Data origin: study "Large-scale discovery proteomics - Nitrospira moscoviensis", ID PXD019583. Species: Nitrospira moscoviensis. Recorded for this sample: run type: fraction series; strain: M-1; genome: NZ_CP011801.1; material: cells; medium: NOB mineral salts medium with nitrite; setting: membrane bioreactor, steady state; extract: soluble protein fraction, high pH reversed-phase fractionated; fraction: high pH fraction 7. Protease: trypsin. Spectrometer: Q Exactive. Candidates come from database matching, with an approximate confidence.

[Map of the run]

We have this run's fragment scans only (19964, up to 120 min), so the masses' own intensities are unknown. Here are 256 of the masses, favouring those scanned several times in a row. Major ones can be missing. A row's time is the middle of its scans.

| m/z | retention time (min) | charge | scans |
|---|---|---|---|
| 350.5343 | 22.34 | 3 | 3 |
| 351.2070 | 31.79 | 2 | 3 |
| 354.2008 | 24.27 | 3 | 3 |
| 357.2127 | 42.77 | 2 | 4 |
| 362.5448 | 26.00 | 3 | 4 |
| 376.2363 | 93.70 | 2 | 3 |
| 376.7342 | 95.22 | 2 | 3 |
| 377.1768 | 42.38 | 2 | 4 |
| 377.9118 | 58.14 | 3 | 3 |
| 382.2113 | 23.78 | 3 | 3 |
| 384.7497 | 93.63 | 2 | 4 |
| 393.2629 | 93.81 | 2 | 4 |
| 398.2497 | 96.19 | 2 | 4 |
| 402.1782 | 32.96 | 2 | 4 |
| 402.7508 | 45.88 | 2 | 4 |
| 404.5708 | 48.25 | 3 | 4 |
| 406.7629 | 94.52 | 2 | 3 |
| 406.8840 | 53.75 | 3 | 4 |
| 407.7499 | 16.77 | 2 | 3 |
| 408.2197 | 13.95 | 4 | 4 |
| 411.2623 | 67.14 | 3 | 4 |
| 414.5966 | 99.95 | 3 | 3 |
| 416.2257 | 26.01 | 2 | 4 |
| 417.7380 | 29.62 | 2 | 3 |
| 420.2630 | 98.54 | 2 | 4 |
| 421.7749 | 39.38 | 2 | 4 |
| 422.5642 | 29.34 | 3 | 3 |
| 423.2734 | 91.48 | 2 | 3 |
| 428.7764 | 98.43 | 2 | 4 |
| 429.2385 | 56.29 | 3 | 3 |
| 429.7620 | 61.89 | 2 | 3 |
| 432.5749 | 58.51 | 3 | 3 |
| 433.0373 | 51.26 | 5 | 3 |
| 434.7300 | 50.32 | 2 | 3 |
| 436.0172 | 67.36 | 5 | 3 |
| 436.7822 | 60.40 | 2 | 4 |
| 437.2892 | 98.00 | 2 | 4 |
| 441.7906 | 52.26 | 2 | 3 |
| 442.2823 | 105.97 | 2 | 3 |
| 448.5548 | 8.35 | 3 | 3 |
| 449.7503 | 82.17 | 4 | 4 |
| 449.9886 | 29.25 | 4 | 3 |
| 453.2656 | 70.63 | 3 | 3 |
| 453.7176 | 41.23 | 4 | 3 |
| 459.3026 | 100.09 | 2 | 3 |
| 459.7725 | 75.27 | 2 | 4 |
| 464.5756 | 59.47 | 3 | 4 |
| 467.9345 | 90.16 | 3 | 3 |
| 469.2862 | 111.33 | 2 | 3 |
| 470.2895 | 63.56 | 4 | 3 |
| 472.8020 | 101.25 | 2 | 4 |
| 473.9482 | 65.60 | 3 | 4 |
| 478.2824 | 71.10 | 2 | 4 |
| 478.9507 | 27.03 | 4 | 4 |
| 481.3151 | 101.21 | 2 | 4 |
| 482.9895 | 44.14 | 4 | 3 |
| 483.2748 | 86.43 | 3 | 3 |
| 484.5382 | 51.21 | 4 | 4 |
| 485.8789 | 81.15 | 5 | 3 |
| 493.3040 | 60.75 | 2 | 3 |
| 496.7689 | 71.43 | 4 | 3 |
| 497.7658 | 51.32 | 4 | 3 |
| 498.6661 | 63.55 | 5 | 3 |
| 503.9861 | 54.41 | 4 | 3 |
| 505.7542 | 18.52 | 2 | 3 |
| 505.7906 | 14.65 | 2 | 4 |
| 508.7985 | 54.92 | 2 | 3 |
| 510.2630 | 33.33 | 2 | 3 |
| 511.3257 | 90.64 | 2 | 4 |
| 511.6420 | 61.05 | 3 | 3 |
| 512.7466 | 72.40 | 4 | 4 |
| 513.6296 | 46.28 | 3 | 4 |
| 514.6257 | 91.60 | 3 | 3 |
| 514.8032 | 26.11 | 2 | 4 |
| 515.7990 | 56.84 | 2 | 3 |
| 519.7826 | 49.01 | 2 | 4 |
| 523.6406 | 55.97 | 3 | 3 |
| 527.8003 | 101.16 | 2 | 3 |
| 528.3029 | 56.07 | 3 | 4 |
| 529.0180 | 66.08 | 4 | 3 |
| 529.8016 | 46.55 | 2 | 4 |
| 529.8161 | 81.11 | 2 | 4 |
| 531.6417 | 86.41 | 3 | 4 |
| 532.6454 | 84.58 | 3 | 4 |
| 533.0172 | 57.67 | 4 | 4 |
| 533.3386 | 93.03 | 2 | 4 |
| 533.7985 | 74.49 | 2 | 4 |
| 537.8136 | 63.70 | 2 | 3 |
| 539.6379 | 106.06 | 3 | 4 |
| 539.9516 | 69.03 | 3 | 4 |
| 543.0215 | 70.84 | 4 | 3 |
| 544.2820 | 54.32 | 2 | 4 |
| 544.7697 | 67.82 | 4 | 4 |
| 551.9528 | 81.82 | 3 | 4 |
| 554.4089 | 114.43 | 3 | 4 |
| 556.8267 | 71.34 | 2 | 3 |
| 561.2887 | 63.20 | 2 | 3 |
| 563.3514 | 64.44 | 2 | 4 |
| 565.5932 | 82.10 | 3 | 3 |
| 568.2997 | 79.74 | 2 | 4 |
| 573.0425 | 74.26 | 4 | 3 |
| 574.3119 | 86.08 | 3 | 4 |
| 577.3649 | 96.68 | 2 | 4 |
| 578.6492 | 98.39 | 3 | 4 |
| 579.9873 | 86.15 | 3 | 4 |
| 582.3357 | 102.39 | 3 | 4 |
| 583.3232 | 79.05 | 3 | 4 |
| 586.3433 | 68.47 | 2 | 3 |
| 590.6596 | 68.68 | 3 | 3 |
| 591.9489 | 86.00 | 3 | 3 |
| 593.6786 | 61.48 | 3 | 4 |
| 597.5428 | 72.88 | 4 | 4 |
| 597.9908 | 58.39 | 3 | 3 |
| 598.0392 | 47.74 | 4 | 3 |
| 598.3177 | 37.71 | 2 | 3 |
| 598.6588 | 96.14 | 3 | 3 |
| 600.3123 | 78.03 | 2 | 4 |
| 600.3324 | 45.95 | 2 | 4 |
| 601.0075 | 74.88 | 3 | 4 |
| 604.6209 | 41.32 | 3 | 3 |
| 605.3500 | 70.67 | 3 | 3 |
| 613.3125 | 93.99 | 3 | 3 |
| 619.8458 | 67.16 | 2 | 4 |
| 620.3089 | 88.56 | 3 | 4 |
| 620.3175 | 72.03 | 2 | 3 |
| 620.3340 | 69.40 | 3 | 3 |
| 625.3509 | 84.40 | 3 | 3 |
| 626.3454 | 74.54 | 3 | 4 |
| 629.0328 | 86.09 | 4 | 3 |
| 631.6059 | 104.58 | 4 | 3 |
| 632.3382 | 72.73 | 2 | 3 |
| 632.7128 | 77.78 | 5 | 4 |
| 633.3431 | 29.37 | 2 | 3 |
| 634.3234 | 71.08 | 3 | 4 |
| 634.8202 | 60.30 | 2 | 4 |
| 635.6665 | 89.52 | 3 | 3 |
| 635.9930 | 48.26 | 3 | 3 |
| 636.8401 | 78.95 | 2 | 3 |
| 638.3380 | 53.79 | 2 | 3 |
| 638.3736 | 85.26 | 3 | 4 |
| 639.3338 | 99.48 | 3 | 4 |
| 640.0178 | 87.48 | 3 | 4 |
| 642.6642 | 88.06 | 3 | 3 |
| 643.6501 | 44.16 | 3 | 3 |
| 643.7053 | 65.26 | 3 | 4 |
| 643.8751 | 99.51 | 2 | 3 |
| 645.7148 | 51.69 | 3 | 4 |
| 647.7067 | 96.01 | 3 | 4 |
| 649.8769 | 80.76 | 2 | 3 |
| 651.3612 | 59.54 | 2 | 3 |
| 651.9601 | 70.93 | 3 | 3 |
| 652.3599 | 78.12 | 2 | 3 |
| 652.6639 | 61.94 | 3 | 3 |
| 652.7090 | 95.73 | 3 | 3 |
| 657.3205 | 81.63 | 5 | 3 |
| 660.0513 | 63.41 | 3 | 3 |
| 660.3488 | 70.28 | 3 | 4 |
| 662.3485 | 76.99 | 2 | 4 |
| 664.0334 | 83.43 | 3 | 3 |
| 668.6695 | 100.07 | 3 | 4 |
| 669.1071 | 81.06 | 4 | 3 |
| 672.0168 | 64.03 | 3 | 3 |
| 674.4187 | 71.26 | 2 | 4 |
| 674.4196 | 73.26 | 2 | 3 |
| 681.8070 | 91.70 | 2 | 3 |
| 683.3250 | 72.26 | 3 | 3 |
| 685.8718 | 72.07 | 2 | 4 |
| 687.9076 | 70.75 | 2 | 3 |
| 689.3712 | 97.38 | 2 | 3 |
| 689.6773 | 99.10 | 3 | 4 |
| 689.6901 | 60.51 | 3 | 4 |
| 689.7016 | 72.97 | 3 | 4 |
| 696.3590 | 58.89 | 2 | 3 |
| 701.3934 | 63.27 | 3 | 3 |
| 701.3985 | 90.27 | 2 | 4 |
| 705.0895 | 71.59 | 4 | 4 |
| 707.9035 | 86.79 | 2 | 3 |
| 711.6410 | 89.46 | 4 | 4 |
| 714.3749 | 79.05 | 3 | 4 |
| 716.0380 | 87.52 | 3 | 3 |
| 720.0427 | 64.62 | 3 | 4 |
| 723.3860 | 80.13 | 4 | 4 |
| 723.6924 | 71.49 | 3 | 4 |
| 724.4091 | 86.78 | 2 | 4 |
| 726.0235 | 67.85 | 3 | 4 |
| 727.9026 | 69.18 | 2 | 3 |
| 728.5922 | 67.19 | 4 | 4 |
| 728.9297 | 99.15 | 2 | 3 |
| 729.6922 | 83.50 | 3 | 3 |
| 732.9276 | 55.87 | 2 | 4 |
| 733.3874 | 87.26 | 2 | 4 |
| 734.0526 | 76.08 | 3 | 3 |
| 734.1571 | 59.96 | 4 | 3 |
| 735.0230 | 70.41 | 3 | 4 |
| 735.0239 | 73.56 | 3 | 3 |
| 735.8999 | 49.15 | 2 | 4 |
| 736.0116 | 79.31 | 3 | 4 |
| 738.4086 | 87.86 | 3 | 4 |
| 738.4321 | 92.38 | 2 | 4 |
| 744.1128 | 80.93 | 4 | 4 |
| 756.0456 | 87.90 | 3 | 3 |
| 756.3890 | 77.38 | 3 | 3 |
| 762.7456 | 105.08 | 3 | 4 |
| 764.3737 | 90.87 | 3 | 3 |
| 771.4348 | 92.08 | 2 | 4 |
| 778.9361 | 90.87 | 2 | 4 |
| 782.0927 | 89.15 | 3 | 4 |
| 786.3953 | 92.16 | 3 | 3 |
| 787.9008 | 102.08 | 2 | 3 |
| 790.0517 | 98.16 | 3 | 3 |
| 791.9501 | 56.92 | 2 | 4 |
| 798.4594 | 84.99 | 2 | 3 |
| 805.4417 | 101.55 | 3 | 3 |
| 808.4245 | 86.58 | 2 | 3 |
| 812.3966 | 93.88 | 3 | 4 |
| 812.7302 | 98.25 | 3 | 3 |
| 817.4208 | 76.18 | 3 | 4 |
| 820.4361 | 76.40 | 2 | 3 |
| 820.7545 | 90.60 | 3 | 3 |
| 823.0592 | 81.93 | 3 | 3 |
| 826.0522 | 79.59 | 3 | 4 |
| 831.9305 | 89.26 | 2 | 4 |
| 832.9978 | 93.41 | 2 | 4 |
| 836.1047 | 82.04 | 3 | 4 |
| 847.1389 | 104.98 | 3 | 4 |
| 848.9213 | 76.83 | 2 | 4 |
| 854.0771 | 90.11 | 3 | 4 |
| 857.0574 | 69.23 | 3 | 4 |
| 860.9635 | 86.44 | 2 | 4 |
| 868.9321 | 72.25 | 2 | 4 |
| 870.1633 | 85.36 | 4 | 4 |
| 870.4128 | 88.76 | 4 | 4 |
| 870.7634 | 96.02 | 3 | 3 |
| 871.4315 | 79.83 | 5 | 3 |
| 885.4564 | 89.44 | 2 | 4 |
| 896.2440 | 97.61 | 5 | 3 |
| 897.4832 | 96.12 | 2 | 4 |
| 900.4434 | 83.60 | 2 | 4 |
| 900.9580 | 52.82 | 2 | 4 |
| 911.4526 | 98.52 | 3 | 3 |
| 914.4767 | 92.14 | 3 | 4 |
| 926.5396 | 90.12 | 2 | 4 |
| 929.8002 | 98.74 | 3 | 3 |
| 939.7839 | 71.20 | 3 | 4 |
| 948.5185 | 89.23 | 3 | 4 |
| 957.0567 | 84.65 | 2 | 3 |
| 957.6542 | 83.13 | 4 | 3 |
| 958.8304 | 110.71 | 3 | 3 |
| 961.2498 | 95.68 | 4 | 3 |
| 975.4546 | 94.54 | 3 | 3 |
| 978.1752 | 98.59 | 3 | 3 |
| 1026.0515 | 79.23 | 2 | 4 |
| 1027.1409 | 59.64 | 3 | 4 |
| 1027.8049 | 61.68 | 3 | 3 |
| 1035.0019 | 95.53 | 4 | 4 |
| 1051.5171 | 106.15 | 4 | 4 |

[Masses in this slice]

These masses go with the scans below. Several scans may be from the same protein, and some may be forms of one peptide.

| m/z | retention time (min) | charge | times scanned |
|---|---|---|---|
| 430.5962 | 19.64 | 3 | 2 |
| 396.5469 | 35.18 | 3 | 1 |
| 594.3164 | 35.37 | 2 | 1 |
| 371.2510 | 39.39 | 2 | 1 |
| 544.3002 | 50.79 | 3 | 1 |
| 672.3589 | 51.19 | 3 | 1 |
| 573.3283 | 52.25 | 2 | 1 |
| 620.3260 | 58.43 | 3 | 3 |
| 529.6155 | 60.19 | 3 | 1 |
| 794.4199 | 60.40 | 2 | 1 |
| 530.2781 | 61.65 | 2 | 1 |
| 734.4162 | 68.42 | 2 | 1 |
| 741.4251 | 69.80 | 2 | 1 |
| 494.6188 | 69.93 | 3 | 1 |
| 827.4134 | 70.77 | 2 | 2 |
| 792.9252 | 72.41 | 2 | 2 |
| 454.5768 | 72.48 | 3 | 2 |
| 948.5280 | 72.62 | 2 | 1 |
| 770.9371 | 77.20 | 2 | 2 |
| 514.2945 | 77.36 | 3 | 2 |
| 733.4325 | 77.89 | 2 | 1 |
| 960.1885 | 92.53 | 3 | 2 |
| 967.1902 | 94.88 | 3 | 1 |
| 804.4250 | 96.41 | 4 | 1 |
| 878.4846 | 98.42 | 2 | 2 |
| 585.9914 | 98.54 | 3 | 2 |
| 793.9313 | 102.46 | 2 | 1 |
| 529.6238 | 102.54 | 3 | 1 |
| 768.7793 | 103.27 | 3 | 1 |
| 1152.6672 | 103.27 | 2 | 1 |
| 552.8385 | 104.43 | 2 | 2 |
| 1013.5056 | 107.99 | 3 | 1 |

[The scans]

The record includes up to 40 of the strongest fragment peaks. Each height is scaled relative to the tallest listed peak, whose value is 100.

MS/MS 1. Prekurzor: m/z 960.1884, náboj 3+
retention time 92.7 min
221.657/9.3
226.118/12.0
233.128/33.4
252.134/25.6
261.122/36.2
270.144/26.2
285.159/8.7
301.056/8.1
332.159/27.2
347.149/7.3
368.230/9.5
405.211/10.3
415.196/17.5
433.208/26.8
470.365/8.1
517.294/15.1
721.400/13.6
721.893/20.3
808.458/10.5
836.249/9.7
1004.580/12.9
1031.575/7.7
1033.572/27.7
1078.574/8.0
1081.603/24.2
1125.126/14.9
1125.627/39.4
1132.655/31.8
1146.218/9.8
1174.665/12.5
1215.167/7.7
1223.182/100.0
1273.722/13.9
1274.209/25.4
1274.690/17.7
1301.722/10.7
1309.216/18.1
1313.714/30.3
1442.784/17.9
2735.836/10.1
Ranked matches: not identified

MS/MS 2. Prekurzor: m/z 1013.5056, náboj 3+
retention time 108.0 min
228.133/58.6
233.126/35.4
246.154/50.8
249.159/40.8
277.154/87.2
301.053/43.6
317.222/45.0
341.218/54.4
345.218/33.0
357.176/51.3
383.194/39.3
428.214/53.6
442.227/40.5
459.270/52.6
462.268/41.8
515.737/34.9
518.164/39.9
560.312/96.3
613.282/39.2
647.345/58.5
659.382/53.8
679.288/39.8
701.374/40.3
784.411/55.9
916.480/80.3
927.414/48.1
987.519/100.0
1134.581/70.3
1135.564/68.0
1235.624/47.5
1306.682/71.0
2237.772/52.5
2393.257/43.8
Ranked matches:
  GEVAALGETINNMTDTLATFAEQVTNVAR selected as M+2 (0.85)
Annotation: int. IN = 228.133, y2 = 246.154, b4 = 357.176, b5 = 428.214, y4 = 459.270, y5 = 560.312, y6 = 659.382, y13-18^2 = 701.374, y8 = 916.480, y9 = 987.519, y10 = 1134.581, y11 = 1235.624, y12 = 1306.682

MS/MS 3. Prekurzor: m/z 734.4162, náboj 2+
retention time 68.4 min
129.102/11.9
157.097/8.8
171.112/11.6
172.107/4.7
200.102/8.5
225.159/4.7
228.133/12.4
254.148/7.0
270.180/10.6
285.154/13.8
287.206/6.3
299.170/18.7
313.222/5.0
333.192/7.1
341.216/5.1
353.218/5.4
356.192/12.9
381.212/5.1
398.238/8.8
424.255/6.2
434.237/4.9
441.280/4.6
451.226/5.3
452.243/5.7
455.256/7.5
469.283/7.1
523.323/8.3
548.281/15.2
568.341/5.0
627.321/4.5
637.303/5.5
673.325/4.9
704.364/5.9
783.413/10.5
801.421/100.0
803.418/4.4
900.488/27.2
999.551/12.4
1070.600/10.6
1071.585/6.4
Ranked matches:
  LGVQAVVPGVGGTWK (0.99)
Annotation: y1-18 = 129.102, int. GV = 157.097, b2 = 171.112, int. QA-28 = 172.107, int. QA = 200.102, int. VQ = 228.133, int. VPG = 254.148, b3 = 270.180, int. GVQ = 285.154, int. VQA = 299.170, y2 = 333.192, int. VVPG = 353.218, int. GVQA = 356.192, b4-17 = 381.212, b4 = 398.238, y3 = 434.237, a5 = 441.280, b5-17 = 452.243, b5 = 469.283, y5 = 548.281, b6 = 568.341, y7 = 704.364, y8-18 = 783.413, y8 = 801.421, y9 = 900.488, y10 = 999.551, y11 = 1070.600

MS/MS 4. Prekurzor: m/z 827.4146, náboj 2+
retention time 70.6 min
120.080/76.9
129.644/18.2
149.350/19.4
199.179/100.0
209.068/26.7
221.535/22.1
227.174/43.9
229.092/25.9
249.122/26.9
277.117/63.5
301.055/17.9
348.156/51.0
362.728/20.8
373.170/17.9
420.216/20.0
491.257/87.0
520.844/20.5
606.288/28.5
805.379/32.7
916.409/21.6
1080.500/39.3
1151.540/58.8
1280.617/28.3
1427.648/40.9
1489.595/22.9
Ranked matches:
  LIFEAFQQADAGTSR (0.99)
Annotation: Imm-F = 120.080, a2 = 199.179, b2 = 227.174, int. FE-28 = 249.122, int. FE = 277.117, int. FEA = 348.156, y4 = 420.216, y5 = 491.257, y6 = 606.288, y8 = 805.379, y9-17 = 916.409, y10 = 1080.500, y11 = 1151.540, y13 = 1427.648

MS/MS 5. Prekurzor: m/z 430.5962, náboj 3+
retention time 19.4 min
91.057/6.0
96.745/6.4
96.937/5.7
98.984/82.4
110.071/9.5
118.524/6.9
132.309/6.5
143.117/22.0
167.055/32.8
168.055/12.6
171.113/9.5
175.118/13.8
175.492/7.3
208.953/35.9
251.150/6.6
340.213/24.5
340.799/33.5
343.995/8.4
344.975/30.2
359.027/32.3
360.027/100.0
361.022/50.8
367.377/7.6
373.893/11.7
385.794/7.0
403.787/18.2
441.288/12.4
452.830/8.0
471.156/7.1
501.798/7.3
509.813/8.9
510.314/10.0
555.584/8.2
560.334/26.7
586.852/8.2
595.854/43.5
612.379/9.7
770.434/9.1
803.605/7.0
Ranked matches:
  VATHIRPIVQR (0.99)
Annotation: Imm-H = 110.071, a2 = 143.117, b2 = 171.113, y1 = 175.118, y8^3 = 340.213, y9^3 = 373.893, y7^2 = 441.288, y8^2 = 509.813, y8^2 isotope = 510.314, y9^2 = 560.334, y10-18^2 = 586.852, y10^2 = 595.854, y5 = 612.379

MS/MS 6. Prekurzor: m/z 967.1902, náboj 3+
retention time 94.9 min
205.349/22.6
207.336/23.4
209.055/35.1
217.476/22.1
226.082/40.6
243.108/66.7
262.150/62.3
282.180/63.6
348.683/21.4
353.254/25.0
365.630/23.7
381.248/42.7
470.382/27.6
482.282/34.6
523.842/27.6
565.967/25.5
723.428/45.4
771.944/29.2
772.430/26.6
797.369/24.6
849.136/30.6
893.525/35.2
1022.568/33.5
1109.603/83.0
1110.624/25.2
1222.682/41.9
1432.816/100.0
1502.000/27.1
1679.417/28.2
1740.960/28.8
Ranked matches:
  NQPALVLTQSTADQPLLSEAVQLGHLR (0.90)
Annotation: b2-17 = 226.082, b2 = 243.108, int. PAL = 282.180, int. PALV = 381.248, y4 = 482.282, y6 = 723.428, y14-18^2 = 771.944, y14-17^2 = 772.430, y8 = 893.525, y9 = 1022.568, y10 = 1109.603, y11 = 1222.682, y13 = 1432.816

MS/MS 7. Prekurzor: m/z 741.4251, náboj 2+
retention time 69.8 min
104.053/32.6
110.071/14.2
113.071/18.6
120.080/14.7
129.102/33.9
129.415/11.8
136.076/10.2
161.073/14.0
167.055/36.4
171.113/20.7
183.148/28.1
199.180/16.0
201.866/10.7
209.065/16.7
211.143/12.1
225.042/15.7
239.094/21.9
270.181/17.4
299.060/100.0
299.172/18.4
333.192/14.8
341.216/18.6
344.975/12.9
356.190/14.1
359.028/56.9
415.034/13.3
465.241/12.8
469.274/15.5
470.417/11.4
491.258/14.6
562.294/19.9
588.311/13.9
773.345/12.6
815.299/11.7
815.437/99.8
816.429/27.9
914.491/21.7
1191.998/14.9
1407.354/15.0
Ranked matches:
  LGVQAVVPGVAGTWK (0.99)
Annotation: y1-18 = 129.102, b2 = 171.113, b3 = 270.181, int. VQA = 299.172, y2 = 333.192, int. GVQA = 356.190, b5 = 469.274, y4 = 491.258, y5 = 562.294, y8 = 815.437, y9 = 914.491

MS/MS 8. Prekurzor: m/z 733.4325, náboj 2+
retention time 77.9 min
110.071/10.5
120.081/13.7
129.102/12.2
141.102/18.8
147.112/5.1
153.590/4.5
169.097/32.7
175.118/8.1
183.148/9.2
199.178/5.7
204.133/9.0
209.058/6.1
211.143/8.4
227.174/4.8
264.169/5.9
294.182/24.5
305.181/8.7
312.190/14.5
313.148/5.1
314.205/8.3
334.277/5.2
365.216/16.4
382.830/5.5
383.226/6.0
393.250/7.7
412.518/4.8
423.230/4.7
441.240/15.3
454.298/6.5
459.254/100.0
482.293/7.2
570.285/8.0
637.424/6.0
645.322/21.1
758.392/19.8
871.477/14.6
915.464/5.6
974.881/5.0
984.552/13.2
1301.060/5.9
Ranked matches:
  APLTVLLLGEPGTGK (0.99)
Annotation: y1-18 = 129.102, a2 = 141.102, y1 = 147.112, b2 = 169.097, int. PL-28 = 183.148, int. LL-28 = 199.178, y2 = 204.133, int. PL = 211.143, int. LL = 227.174, b3-18 = 264.169, int. PLT-18 = 294.182, y3 = 305.181, int. PLT = 312.190, int. PGTG = 313.148, int. LTV = 314.205, b4-18 = 365.216, b4 = 383.226, y5-18 = 441.240, a5 = 454.298, y5 = 459.254, b5 = 482.293, y6-18 = 570.285, int. PLTVLL = 637.424, y7 = 645.322, y8 = 758.392, y9 = 871.477, y10 = 984.552

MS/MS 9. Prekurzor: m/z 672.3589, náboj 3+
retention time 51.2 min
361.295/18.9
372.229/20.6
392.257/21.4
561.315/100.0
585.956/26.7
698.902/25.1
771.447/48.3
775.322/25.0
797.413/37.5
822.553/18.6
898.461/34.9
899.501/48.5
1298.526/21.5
Ranked matches:
  RFVTGPLQFATPEHTSVK (0.90)
Annotation: b5 = 561.315, b7 = 771.447, y7 = 797.413, y8 = 898.461, b8 = 899.501

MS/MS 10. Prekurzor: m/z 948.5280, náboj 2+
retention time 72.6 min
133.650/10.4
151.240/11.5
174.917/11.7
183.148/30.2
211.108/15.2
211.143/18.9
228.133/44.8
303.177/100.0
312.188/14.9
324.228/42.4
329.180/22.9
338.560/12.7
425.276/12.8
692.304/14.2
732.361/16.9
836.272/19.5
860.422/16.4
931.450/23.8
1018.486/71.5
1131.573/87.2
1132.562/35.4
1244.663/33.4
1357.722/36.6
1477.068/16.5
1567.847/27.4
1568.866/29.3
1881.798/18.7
Ranked matches:
  VQTPILILSAQSQVDQR (0.99)
Annotation: int. PI-28 = 183.148, b2-17 = 211.108, int. PI = 211.143, b2 = 228.133, y2 = 303.177, int. TPI = 312.188, int. PIL = 324.228, b3 = 329.180, int. TPIL = 425.276, y6 = 732.361, y7 = 860.422, y8 = 931.450, y9 = 1018.486, y10 = 1131.573, y11 = 1244.663

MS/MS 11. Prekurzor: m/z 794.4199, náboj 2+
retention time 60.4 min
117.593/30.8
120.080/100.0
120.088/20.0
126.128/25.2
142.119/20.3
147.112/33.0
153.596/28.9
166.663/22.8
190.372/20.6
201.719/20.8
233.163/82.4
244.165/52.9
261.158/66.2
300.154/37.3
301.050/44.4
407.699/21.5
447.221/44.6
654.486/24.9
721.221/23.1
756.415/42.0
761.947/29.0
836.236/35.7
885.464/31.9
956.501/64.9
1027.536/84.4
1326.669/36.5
Ranked matches:
  FLADIAAEMGRPAPK selected as M+1 (0.99)
Annotation: Imm-F = 120.080, y1 = 147.112, a2 = 233.163, y2 = 244.165, b2 = 261.158, int. LAD = 300.154, b4 = 447.221, y7 = 756.415, y8 = 885.464, y9 = 956.501, y10 = 1027.536, y13 = 1326.669

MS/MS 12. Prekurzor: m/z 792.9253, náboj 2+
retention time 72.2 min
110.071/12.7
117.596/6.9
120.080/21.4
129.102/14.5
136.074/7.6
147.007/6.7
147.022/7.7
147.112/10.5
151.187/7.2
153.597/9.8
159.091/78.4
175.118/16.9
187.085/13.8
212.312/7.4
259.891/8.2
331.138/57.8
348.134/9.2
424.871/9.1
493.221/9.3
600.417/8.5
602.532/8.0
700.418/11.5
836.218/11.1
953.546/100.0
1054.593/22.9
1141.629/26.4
Ranked matches:
  SGWLSTPGVALQAAAR (0.90)
Annotation: Imm-W = 159.091, y1 = 175.118, b3 = 331.138, y10 = 953.546, y11 = 1054.593, y12 = 1141.629

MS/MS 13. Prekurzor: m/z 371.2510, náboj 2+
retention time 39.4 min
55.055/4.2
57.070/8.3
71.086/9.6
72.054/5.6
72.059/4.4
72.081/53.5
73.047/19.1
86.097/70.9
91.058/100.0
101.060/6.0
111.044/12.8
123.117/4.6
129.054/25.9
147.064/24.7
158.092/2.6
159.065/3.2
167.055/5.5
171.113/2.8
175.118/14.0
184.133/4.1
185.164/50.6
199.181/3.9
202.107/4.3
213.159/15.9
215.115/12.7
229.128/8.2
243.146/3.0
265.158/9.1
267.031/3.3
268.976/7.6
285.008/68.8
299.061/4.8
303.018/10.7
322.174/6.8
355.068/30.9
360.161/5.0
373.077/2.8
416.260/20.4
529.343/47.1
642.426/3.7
Ranked matches:
  VLLGLAR (0.98)
Annotation: Imm-V = 72.081, Imm-L/I = 86.097, y1-17 = 158.092, int. LG = 171.113, y1 = 175.118, a2 = 185.164, b2 = 213.159, y2-17 = 229.128, y4 = 416.260, y5 = 529.343, y6 = 642.426

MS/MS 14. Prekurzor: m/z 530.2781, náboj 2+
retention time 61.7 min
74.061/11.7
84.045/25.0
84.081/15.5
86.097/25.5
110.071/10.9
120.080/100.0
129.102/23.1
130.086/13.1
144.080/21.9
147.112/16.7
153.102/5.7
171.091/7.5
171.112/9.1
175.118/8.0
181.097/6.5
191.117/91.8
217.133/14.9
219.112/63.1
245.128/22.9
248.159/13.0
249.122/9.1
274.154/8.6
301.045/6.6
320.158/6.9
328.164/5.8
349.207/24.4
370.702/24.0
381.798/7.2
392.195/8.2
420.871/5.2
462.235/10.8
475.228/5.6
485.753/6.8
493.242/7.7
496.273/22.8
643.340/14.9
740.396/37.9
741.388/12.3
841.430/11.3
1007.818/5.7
Ranked matches:
  AFTPFFTTK (0.99)
Annotation: Imm-T = 74.061, Imm-K-17 = 84.081, Imm-F = 120.080, y1-18 = 129.102, y1-17 = 130.086, y1 = 147.112, a2 = 191.117, int. PF-28 = 217.133, b2 = 219.112, int. PF = 245.128, y2 = 248.159, int. FT = 249.122, b3 = 320.158, y3 = 349.207, y6^2 = 370.702, int. PFF = 392.195, y8-18^2 = 485.753, int. FTPF = 493.242, y4 = 496.273, y5 = 643.340, y6 = 740.396, y7 = 841.430

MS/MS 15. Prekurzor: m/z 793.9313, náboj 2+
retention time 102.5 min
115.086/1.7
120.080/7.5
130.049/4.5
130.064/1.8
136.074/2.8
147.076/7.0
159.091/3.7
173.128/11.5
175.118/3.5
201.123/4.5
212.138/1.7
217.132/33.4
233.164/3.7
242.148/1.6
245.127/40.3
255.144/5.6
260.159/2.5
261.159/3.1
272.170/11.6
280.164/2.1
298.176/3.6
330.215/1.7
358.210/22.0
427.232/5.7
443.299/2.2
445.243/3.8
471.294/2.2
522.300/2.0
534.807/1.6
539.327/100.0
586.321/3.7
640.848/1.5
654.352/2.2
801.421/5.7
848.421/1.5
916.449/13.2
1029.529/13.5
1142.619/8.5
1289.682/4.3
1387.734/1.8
Ranked matches:
  SLPFLLDFDPGLPR (0.99)
Annotation: Imm-F = 120.080, a2 = 173.128, y1 = 175.118, b2 = 201.123, int. PF-28 = 217.132, int. FL-28 = 233.164, int. PF = 245.127, y2-17 = 255.144, int. FL = 261.159, y2 = 272.170, b3-18 = 280.164, b3 = 298.176, int. LPF = 358.210, b4-18 = 427.232, b4 = 445.243, int. LPFL = 471.294, y5-17 = 522.300, y5 = 539.327, int. PFLLD = 586.321, y6 = 654.352, y7 = 801.421, y8 = 916.449, y9 = 1029.529, y10 = 1142.619, y11 = 1289.682

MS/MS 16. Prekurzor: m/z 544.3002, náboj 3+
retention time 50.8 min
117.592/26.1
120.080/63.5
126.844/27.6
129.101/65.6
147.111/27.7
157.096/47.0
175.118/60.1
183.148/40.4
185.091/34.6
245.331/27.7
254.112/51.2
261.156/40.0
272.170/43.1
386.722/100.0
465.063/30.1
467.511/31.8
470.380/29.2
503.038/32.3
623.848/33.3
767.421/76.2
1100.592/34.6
Ranked matches:
  PSSIFIVDSSPAVRR (0.90)
Annotation: Imm-F = 120.080, a2 = 157.096, y1 = 175.118, b2 = 185.091, b3-18 = 254.112, int. IF = 261.156, y7^2 = 386.722, y11^2 = 623.848, y14^2 = 767.421

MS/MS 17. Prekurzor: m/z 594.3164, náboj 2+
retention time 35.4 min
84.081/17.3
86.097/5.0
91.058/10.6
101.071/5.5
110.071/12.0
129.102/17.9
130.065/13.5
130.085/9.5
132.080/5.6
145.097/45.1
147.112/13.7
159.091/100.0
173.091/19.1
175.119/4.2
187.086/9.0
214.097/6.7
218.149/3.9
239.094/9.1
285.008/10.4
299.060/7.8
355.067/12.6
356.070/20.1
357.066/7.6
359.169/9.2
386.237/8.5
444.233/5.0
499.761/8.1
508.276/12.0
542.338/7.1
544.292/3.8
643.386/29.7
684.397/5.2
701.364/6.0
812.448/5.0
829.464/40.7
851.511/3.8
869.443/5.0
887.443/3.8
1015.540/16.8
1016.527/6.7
Ranked matches:
  TAWWTRPAAK (0.99)
Annotation: Imm-K-17 = 84.081, y1-18 = 129.102, y1-17 = 130.085, a2 = 145.097, y1 = 147.112, Imm-W = 159.091, b2 = 173.091, y2 = 218.149, b3 = 359.169, y4 = 386.237, int. WTR = 444.233, y8-17^2 = 499.761, y8^2 = 508.276, y5 = 542.338, y6 = 643.386, y7 = 829.464, y8 = 1015.540

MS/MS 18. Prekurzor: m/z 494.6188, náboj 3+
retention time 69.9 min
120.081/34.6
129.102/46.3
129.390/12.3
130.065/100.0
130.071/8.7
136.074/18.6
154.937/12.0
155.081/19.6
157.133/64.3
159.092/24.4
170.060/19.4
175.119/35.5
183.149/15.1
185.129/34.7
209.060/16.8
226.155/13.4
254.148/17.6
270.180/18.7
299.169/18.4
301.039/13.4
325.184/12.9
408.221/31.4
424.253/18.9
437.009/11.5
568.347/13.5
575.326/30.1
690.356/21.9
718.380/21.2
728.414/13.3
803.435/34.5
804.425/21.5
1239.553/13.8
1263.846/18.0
Ranked matches:
  LGVQAVVPGVAGTWK (0.90)
Annotation: y1-18 = 129.102, Imm-W = 159.092, b3 = 270.180, y8^2 = 408.221, b6 = 568.347, y7 = 718.380

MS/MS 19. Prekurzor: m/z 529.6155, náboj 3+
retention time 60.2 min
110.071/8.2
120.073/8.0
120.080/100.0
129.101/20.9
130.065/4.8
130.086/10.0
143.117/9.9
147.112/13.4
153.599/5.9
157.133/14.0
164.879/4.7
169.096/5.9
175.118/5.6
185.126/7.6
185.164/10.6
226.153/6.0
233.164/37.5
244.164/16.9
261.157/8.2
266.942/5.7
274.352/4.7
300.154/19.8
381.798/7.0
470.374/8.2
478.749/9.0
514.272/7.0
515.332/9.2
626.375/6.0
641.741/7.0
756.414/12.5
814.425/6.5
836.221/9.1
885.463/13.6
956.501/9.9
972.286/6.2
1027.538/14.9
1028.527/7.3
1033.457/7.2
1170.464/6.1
Ranked matches:
  FLADIAAEMGRPAPK (0.99)
Annotation: Imm-F = 120.080, y1-18 = 129.101, y1-17 = 130.086, y1 = 147.112, int. LA-28 = 157.133, int. PA = 169.096, int. LA = 185.126, y2-18 = 226.153, a2 = 233.164, y2 = 244.164, b2 = 261.157, int. LAD = 300.154, y9^2 = 478.749, y10^2 = 514.272, y7 = 756.414, y8 = 885.463, y9 = 956.501, y10 = 1027.538

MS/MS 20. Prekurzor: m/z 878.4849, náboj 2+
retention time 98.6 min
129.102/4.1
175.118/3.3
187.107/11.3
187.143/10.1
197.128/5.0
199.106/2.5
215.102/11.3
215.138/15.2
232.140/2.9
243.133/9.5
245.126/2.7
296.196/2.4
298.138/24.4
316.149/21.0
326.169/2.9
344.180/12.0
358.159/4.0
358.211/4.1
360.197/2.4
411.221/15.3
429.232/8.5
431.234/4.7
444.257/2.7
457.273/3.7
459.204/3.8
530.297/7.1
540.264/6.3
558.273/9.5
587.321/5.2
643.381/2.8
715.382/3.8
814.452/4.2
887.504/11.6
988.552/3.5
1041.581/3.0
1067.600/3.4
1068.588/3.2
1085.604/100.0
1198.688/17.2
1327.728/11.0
Ranked matches:
  DVTLELPTPFIVAQGR (0.99)
Annotation: y1 = 175.118, a2 = 187.107, int. TL-28 = 187.143, int. TL-18 = 197.128, int. PT = 199.106, b2 = 215.102, int. TL = 215.138, y2 = 232.140, int. LE = 243.133, int. PF = 245.126, b3-18 = 298.138, b3 = 316.149, int. TLE-18 = 326.169, int. TLE = 344.180, int. PFI = 358.211, y3 = 360.197, b4-18 = 411.221, b4 = 429.232, y4 = 431.234, y8^2 = 444.257, y5 = 530.297, b5-18 = 540.264, b5 = 558.273, y6 = 643.381, y8 = 887.504, y9 = 988.552, y10-18 = 1067.600, y10-17 = 1068.588, y10 = 1085.604, y11 = 1198.688, y12 = 1327.728

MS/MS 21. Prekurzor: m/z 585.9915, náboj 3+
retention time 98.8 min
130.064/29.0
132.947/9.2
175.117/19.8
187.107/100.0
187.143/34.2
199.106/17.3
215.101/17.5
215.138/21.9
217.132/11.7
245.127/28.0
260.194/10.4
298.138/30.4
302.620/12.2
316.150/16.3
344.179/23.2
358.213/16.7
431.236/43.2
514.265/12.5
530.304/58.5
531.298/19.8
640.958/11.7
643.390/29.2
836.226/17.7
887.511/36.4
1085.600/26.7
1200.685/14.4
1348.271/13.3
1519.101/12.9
Same neutral mass as scan 20, at another charge and at about the same time. The peaks in common include scan 20's b2, b3, y1, y4, y5, y6, y8 and y10.
Ranked matches:
  DVTLELPTPFIVAQGR (0.99)
Annotation: y1 = 175.117, a2 = 187.107, int. TL-28 = 187.143, int. PT = 199.106, b2 = 215.101, int. TL = 215.138, int. PF-28 = 217.132, int. PF = 245.127, b3-18 = 298.138, b3 = 316.150, int. TLE = 344.179, int. PFI = 358.213, y4 = 431.236, y5 = 530.304, y6 = 643.390, y8 = 887.511, y10 = 1085.600

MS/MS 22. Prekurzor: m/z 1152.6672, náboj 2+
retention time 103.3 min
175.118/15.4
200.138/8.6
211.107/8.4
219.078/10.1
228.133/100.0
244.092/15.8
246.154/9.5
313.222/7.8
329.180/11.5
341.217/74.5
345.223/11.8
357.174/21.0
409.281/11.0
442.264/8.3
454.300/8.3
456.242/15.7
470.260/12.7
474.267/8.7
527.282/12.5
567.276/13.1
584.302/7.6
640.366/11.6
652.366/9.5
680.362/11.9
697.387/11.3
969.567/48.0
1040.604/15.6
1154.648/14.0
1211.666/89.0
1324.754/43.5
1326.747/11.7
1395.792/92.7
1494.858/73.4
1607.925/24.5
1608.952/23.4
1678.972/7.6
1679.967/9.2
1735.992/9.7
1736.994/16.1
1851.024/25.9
Ranked matches:
  LNLLN[+0.9840]GAIVAIGNAPTALLEVAR (0.90)
Annotation: y1 = 175.118, a2 = 200.138, b2-17 = 211.107, b2 = 228.133, int. N[+0.9840]GA = 244.092, y2 = 246.154, a3 = 313.222, b3 = 341.217, y3 = 345.223, int. LN[+0.9840]GA = 357.174, b4 = 454.300, int. NLLN[+0.9840] = 456.242, y4 = 474.267, b7-17 = 680.362, b7 = 697.387, y9 = 969.567, y10 = 1040.604, y11 = 1154.648, y12 = 1211.666, y13 = 1324.754, y14 = 1395.792, y15 = 1494.858, y17 = 1678.972, y17 isotope = 1679.967, y18 = 1735.992, y18 isotope = 1736.994, y19 = 1851.024

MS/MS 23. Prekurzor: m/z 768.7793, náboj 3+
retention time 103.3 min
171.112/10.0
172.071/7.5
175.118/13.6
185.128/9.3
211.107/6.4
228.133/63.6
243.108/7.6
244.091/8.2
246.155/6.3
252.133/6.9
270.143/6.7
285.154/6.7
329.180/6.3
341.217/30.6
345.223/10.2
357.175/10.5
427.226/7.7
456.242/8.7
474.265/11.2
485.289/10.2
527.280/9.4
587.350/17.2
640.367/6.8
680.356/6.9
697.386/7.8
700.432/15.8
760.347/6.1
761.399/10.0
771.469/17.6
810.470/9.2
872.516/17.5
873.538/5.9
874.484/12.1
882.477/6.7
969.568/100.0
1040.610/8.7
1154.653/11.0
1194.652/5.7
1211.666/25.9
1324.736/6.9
The same neutral mass as scan 22, at another charge and at about the same time. Shared peaks include that scan's y1, y2, y3, y4, y9, y10, y11 and y12.
Ranked matches:
  LNLLN[+0.9840]GAIVAIGNAPTALLEVAR (0.95)
Annotation: int. VA = 171.112, int. GN = 172.071, y1 = 175.118, int. AI = 185.128, b2-17 = 211.107, b2 = 228.133, int. GNA = 243.108, int. N[+0.9840]GA = 244.091, y2 = 246.155, int. APT-18 = 252.133, int. APT = 270.143, int. IGN = 285.154, b3 = 341.217, y3 = 345.223, int. LN[+0.9840]GA = 357.175, int. NLLN[+0.9840] = 456.242, y4 = 474.265, y9^2 = 485.289, y5 = 587.350, b7-17 = 680.356, b7 = 697.386, y6 = 700.432, y7 = 771.469, b8 = 810.470, y8 = 872.516, y9 = 969.568, y10 = 1040.610, y11 = 1154.653, y12-17 = 1194.652, y12 = 1211.666

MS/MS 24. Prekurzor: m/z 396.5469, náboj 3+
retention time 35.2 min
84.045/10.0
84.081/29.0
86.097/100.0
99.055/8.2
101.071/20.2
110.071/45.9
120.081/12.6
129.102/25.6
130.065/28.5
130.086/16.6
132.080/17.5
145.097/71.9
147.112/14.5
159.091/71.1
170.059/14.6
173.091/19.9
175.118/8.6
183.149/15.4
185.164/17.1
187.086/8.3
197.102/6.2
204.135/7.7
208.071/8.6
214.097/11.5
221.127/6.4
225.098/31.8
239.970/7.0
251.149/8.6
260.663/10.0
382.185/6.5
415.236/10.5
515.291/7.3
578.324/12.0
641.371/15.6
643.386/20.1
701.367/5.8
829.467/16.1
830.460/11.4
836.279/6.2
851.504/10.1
Same neutral mass as scan 17, at another charge and at about the same time. Recurring here: that scan's b2, y1, y6 and y7.
Ranked matches:
  TAWWTRPAAK (0.99)
Annotation: Imm-K-17 = 84.081, y1-18 = 129.102, y1-17 = 130.086, y3^2 = 145.097, y1 = 147.112, Imm-W = 159.091, b2 = 173.091, y7^2 = 415.236, y6 = 643.386, y7 = 829.467

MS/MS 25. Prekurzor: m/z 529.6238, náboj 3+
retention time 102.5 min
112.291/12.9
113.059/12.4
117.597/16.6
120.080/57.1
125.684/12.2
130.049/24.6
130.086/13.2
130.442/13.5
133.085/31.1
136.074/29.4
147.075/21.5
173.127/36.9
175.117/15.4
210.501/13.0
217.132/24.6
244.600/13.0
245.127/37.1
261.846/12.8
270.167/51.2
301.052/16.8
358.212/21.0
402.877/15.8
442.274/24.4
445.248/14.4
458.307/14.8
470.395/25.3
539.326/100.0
Ranked matches:
  SLPFLLDFDPGLPR (0.90)
Annotation: Imm-F = 120.080, a2 = 173.127, y1 = 175.117, int. PF-28 = 217.132, int. PF = 245.127, y5^2 = 270.167, int. LPF = 358.212, y4 = 442.274, y5 = 539.326

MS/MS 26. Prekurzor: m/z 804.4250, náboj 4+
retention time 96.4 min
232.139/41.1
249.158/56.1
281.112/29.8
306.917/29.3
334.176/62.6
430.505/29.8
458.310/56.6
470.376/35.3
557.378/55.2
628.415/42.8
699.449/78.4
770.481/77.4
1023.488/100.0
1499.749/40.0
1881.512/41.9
Ranked matches:
  STELGKPILYLTGAHDM[+15.9949]SDPSTIAAAVILGR selected as M+1 (0.60)
Annotation: y2 = 232.139, y4 = 458.310, y5 = 557.378, y6 = 628.415, y7 = 699.449, y8 = 770.481, b19^2 = 1023.488

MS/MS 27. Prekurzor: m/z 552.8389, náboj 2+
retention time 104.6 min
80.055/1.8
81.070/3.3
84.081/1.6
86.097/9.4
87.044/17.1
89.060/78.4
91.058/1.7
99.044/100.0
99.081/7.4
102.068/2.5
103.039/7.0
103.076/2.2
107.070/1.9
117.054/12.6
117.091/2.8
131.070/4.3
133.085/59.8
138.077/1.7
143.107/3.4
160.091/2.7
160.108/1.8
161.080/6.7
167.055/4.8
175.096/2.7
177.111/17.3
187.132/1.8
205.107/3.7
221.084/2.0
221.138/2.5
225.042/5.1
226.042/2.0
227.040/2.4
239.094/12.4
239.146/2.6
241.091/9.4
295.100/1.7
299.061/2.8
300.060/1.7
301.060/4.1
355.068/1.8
Ranked matches: unidentified

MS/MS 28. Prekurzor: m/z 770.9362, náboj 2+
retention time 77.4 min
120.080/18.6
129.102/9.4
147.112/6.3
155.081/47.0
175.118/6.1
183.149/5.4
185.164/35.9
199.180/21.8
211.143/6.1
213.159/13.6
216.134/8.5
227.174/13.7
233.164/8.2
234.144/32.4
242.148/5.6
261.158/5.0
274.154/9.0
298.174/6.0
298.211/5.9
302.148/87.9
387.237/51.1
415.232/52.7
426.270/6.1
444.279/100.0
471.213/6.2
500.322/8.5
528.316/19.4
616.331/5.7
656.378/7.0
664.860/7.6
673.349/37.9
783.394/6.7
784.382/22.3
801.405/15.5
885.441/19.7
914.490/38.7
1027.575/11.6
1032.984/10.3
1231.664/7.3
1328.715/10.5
Ranked matches:
  IVPGFIIQGGDPLSK (0.99)
Annotation: Imm-F = 120.080, y1-18 = 129.102, y1 = 147.112, int. PG = 155.081, int. PL-28 = 183.149, a2 = 185.164, int. II-28 = 199.180, int. PL = 211.143, b2 = 213.159, y2-18 = 216.134, int. II = 227.174, int. FI-28 = 233.164, y2 = 234.144, int. IQ = 242.148, int. FI = 261.158, int. PLS = 298.174, int. PGF = 302.148, int. PGFI = 415.232, y4-18 = 426.270, y4 = 444.279, int. PGFII = 528.316, y6 = 616.331, y13^2 = 664.860, y7 = 673.349, y8-18 = 783.394, y8-17 = 784.382, y8 = 801.405, y9 = 914.490, y10 = 1027.575, y12 = 1231.664, y13 = 1328.715

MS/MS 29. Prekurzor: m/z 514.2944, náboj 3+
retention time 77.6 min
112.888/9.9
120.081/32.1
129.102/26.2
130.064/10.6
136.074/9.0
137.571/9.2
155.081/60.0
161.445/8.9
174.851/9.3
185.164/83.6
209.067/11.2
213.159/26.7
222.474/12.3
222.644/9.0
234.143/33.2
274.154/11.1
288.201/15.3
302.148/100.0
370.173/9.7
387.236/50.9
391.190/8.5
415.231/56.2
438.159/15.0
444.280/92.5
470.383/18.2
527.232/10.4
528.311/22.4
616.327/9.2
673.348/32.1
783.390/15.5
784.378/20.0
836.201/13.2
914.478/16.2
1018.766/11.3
The same neutral mass as scan 28, at another charge and at about the same time. Shared peaks include that scan's b2, y2, y4, y6 and y7.
Ranked matches:
  IVPGFIIQGGDPLSK (0.90)
Annotation: Imm-F = 120.081, y1-18 = 129.102, int. PG = 155.081, a2 = 185.164, b2 = 213.159, y4^2 = 222.644, y2 = 234.143, int. PGF = 302.148, int. PGFI = 415.231, y4 = 444.280, y6 = 616.327, y7 = 673.348, y8-18 = 783.390, y8-17 = 784.378

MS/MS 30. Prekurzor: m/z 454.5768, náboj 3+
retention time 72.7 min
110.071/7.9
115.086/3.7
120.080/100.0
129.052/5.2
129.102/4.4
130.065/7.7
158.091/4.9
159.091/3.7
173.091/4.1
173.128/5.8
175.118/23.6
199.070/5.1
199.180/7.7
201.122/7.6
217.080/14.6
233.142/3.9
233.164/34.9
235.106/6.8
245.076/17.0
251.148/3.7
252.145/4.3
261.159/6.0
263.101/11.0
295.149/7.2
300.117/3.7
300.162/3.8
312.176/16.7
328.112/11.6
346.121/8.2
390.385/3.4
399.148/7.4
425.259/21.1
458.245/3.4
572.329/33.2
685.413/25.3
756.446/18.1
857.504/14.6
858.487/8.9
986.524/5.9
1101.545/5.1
Ranked matches:
  LFDETALFLHR (0.99)
Annotation: Imm-H = 110.071, Imm-F = 120.080, y1-17 = 158.091, int. TA = 173.091, y1 = 175.118, int. DE-28 = 217.080, a2 = 233.164, int. FD-28 = 235.106, int. DE = 245.076, int. LH = 251.148, b2 = 261.159, int. FD = 263.101, y2-17 = 295.149, y2 = 312.176, int. DET-18 = 328.112, int. DET = 346.121, y3 = 425.259, y4 = 572.329, y5 = 685.413, y6 = 756.446, y7 = 857.504

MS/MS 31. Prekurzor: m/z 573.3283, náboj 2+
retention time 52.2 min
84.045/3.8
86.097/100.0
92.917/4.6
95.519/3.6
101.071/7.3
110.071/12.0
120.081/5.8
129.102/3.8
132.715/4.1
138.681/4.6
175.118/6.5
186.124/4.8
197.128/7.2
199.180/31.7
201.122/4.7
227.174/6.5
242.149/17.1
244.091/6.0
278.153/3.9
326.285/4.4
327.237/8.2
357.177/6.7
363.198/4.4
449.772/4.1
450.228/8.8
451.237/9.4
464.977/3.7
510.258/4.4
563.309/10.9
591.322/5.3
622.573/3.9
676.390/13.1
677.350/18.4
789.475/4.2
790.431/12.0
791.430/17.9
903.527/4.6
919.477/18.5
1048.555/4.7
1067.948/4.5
Ranked matches:
  IIQDLLSSTR (0.99)
Annotation: Imm-Q-17 = 84.045, Imm-L/I = 86.097, Imm-Q = 101.071, y1 = 175.118, a2 = 199.180, int. LS = 201.122, b2 = 227.174, int. IQ = 242.149, int. QD = 244.091, a3 = 327.237, int. IQD = 357.177, y3 = 363.198, y4 = 450.228, y8-18^2 = 451.237, y5 = 563.309, y6 = 676.390, y7 = 791.430, y8 = 919.477

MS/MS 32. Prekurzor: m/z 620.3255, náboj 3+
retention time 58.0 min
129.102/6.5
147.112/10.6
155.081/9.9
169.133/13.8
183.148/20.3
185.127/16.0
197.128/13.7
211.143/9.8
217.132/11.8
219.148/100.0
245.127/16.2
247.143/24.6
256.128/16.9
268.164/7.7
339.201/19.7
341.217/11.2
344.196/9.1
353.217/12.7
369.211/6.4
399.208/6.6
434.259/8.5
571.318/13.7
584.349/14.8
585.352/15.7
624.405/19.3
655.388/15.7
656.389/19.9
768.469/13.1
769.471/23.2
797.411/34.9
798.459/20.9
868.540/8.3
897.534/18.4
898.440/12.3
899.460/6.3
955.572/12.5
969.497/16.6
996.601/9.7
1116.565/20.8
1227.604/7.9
Ranked matches:
  FVTGPLQFATPEHTSVK (0.90)
Annotation: y1-18 = 129.102, y1 = 147.112, a2 = 219.148, b2 = 247.143, int. TGP = 256.128, int. GPL = 268.164, int. PLQ = 339.201, int. TGPL = 369.211, y7^2 = 399.208, y4 = 434.259, y5 = 571.318, y7 = 797.411, y9 = 969.497, y10 = 1116.565, y11-17 = 1227.604

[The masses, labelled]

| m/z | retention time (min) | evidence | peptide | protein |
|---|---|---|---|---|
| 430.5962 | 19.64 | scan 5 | VATHIRPIVQR | Putative Response regulator, CheY like (Modular protein) (A0A0K2GE55) |
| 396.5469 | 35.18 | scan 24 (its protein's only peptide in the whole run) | TAWWTRPAAK | DUF6754 domain-containing protein (A0A0K2GFG0) (rests on one peptide) |
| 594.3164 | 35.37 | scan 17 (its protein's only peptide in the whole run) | TAWWTRPAAK | DUF6754 domain-containing protein (A0A0K2GFG0) (rests on one peptide) |
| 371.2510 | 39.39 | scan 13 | VLLGLAR | histidine kinase (A0A0K2GE31) |
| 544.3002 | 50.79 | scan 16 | PSSIFIVDSSPAVRR | Putative Response regulator, CheY like (Modular protein) (A0A0K2GE55) |
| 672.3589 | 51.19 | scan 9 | RFVTGPLQFATPEHTSVK | DUF5666 domain-containing protein (A0A0K2GJD1) |
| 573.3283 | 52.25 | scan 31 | IIQDLLSSTR | histidine kinase (A0A0K2G9Q6) |
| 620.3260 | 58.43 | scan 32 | FVTGPLQFATPEHTSVK | DUF5666 domain-containing protein (A0A0K2GJD1) |
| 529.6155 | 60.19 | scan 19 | FLADIAAEMGRPAPK | Putative transmembrane signal transduction receptor and sigma-54 dependent response regulator (A0A0K2G9E2) |
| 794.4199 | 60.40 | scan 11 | FLADIAAEMGRPAPK selected as M+1 | Putative transmembrane signal transduction receptor and sigma-54 dependent response regulator (A0A0K2G9E2) |
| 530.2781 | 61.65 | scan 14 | AFTPFFTTK | histidine kinase (A0A0K2G9Q6) |
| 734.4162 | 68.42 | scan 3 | LGVQAVVPGVGGTWK | histidine kinase (A0A0K2GE31) |
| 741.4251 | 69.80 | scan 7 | LGVQAVVPGVAGTWK | histidine kinase (A0A0K2GE31) |
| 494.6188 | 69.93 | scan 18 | LGVQAVVPGVAGTWK | histidine kinase (A0A0K2GE31) |
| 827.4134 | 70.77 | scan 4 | LIFEAFQQADAGTSR | histidine kinase (A0A0K2GE31) |
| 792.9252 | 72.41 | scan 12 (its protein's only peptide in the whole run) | SGWLSTPGVALQAAAR | pucG (rests on one peptide) |
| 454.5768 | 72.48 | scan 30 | LFDETALFLHR | histidine kinase (A0A0K2GE31) |
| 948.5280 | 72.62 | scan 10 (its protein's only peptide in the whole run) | VQTPILILSAQSQVDQR | cusR (rests on one peptide) |
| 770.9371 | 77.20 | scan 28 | IVPGFIIQGGDPLSK | ppiC |
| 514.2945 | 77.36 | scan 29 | IVPGFIIQGGDPLSK | ppiC |
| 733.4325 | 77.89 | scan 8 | APLTVLLLGEPGTGK | Putative transmembrane signal transduction receptor and sigma-54 dependent response regulator (A0A0K2G9E2) |
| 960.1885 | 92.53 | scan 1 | unknown | - |
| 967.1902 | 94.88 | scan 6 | NQPALVLTQSTADQPLLSEAVQLGHLR | Putative transmembrane signal transduction receptor and sigma-54 dependent response regulator (A0A0K2G9E2) |
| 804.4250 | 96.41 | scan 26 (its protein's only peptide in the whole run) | STELGKPILYLTGAHDM[+15.9949]SDPSTIAAAVILGR selected as M+1 (uncertain) | DUF6754 domain-containing protein (A0A0K2GFG0), if the peptide is right (rests on one peptide) |
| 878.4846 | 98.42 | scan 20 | DVTLELPTPFIVAQGR | cbiC |
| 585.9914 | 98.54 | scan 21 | DVTLELPTPFIVAQGR | cbiC |
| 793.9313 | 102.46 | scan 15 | SLPFLLDFDPGLPR | histidine kinase (A0A0K2GE31) |
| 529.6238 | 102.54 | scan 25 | SLPFLLDFDPGLPR | histidine kinase (A0A0K2GE31) |
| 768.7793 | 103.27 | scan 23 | LNLLN[+0.9840]GAIVAIGNAPTALLEVAR | cbiC |
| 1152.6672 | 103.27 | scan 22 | LNLLN[+0.9840]GAIVAIGNAPTALLEVAR | cbiC |
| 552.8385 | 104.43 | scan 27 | unknown | - |
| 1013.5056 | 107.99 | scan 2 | GEVAALGETINNMTDTLATFAEQVTNVAR selected as M+2 | histidine kinase (A0A0K2GE31) |

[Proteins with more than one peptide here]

- Scans 2, 3, 4, 7, 13, 15, 18, 25 and 30: 7 peptides of histidine kinase (NITMOv2_2703, A0A0K2GE31). These scans cover residues 467-481, 927-941, 1075-1103, 1523-1536, 1608-1622, 1725-1731 and 1943-1953 of its 2099 residues.
- Scans 5 and 16: 2 peptides of Putative Response regulator, CheY like (Modular protein) (NITMOv2_2469, A0A0K2GE55). These scans cover residues 2-16 and 221-231 of its 382 residues.
- Scans 6, 8, 11 and 19: 3 peptides of Putative transmembrane signal transduction receptor and sigma-54 dependent response regulator (NITMOv2_0792, A0A0K2G9E2). These scans cover residues 111-137, 483-497 and 648-662 of its 846 residues.
- Scans 9 and 32: 2 peptides of DUF5666 domain-containing protein (NITMOv2_4586, A0A0K2GJD1). These scans cover residues 265-282 of its 327 residues.
- Scans 14 and 31: 2 peptides of histidine kinase (NITMOv2_1163, A0A0K2G9Q6). These scans cover residues 196-205 and 325-333 of its 384 residues.
- Scans 20, 21, 22 and 23: 2 peptides of Cobalt-precorrin-8X methylmutase (cbiC, A0A0K2GAX8). These scans cover residues 129-151 and 178-193 of its 216 residues.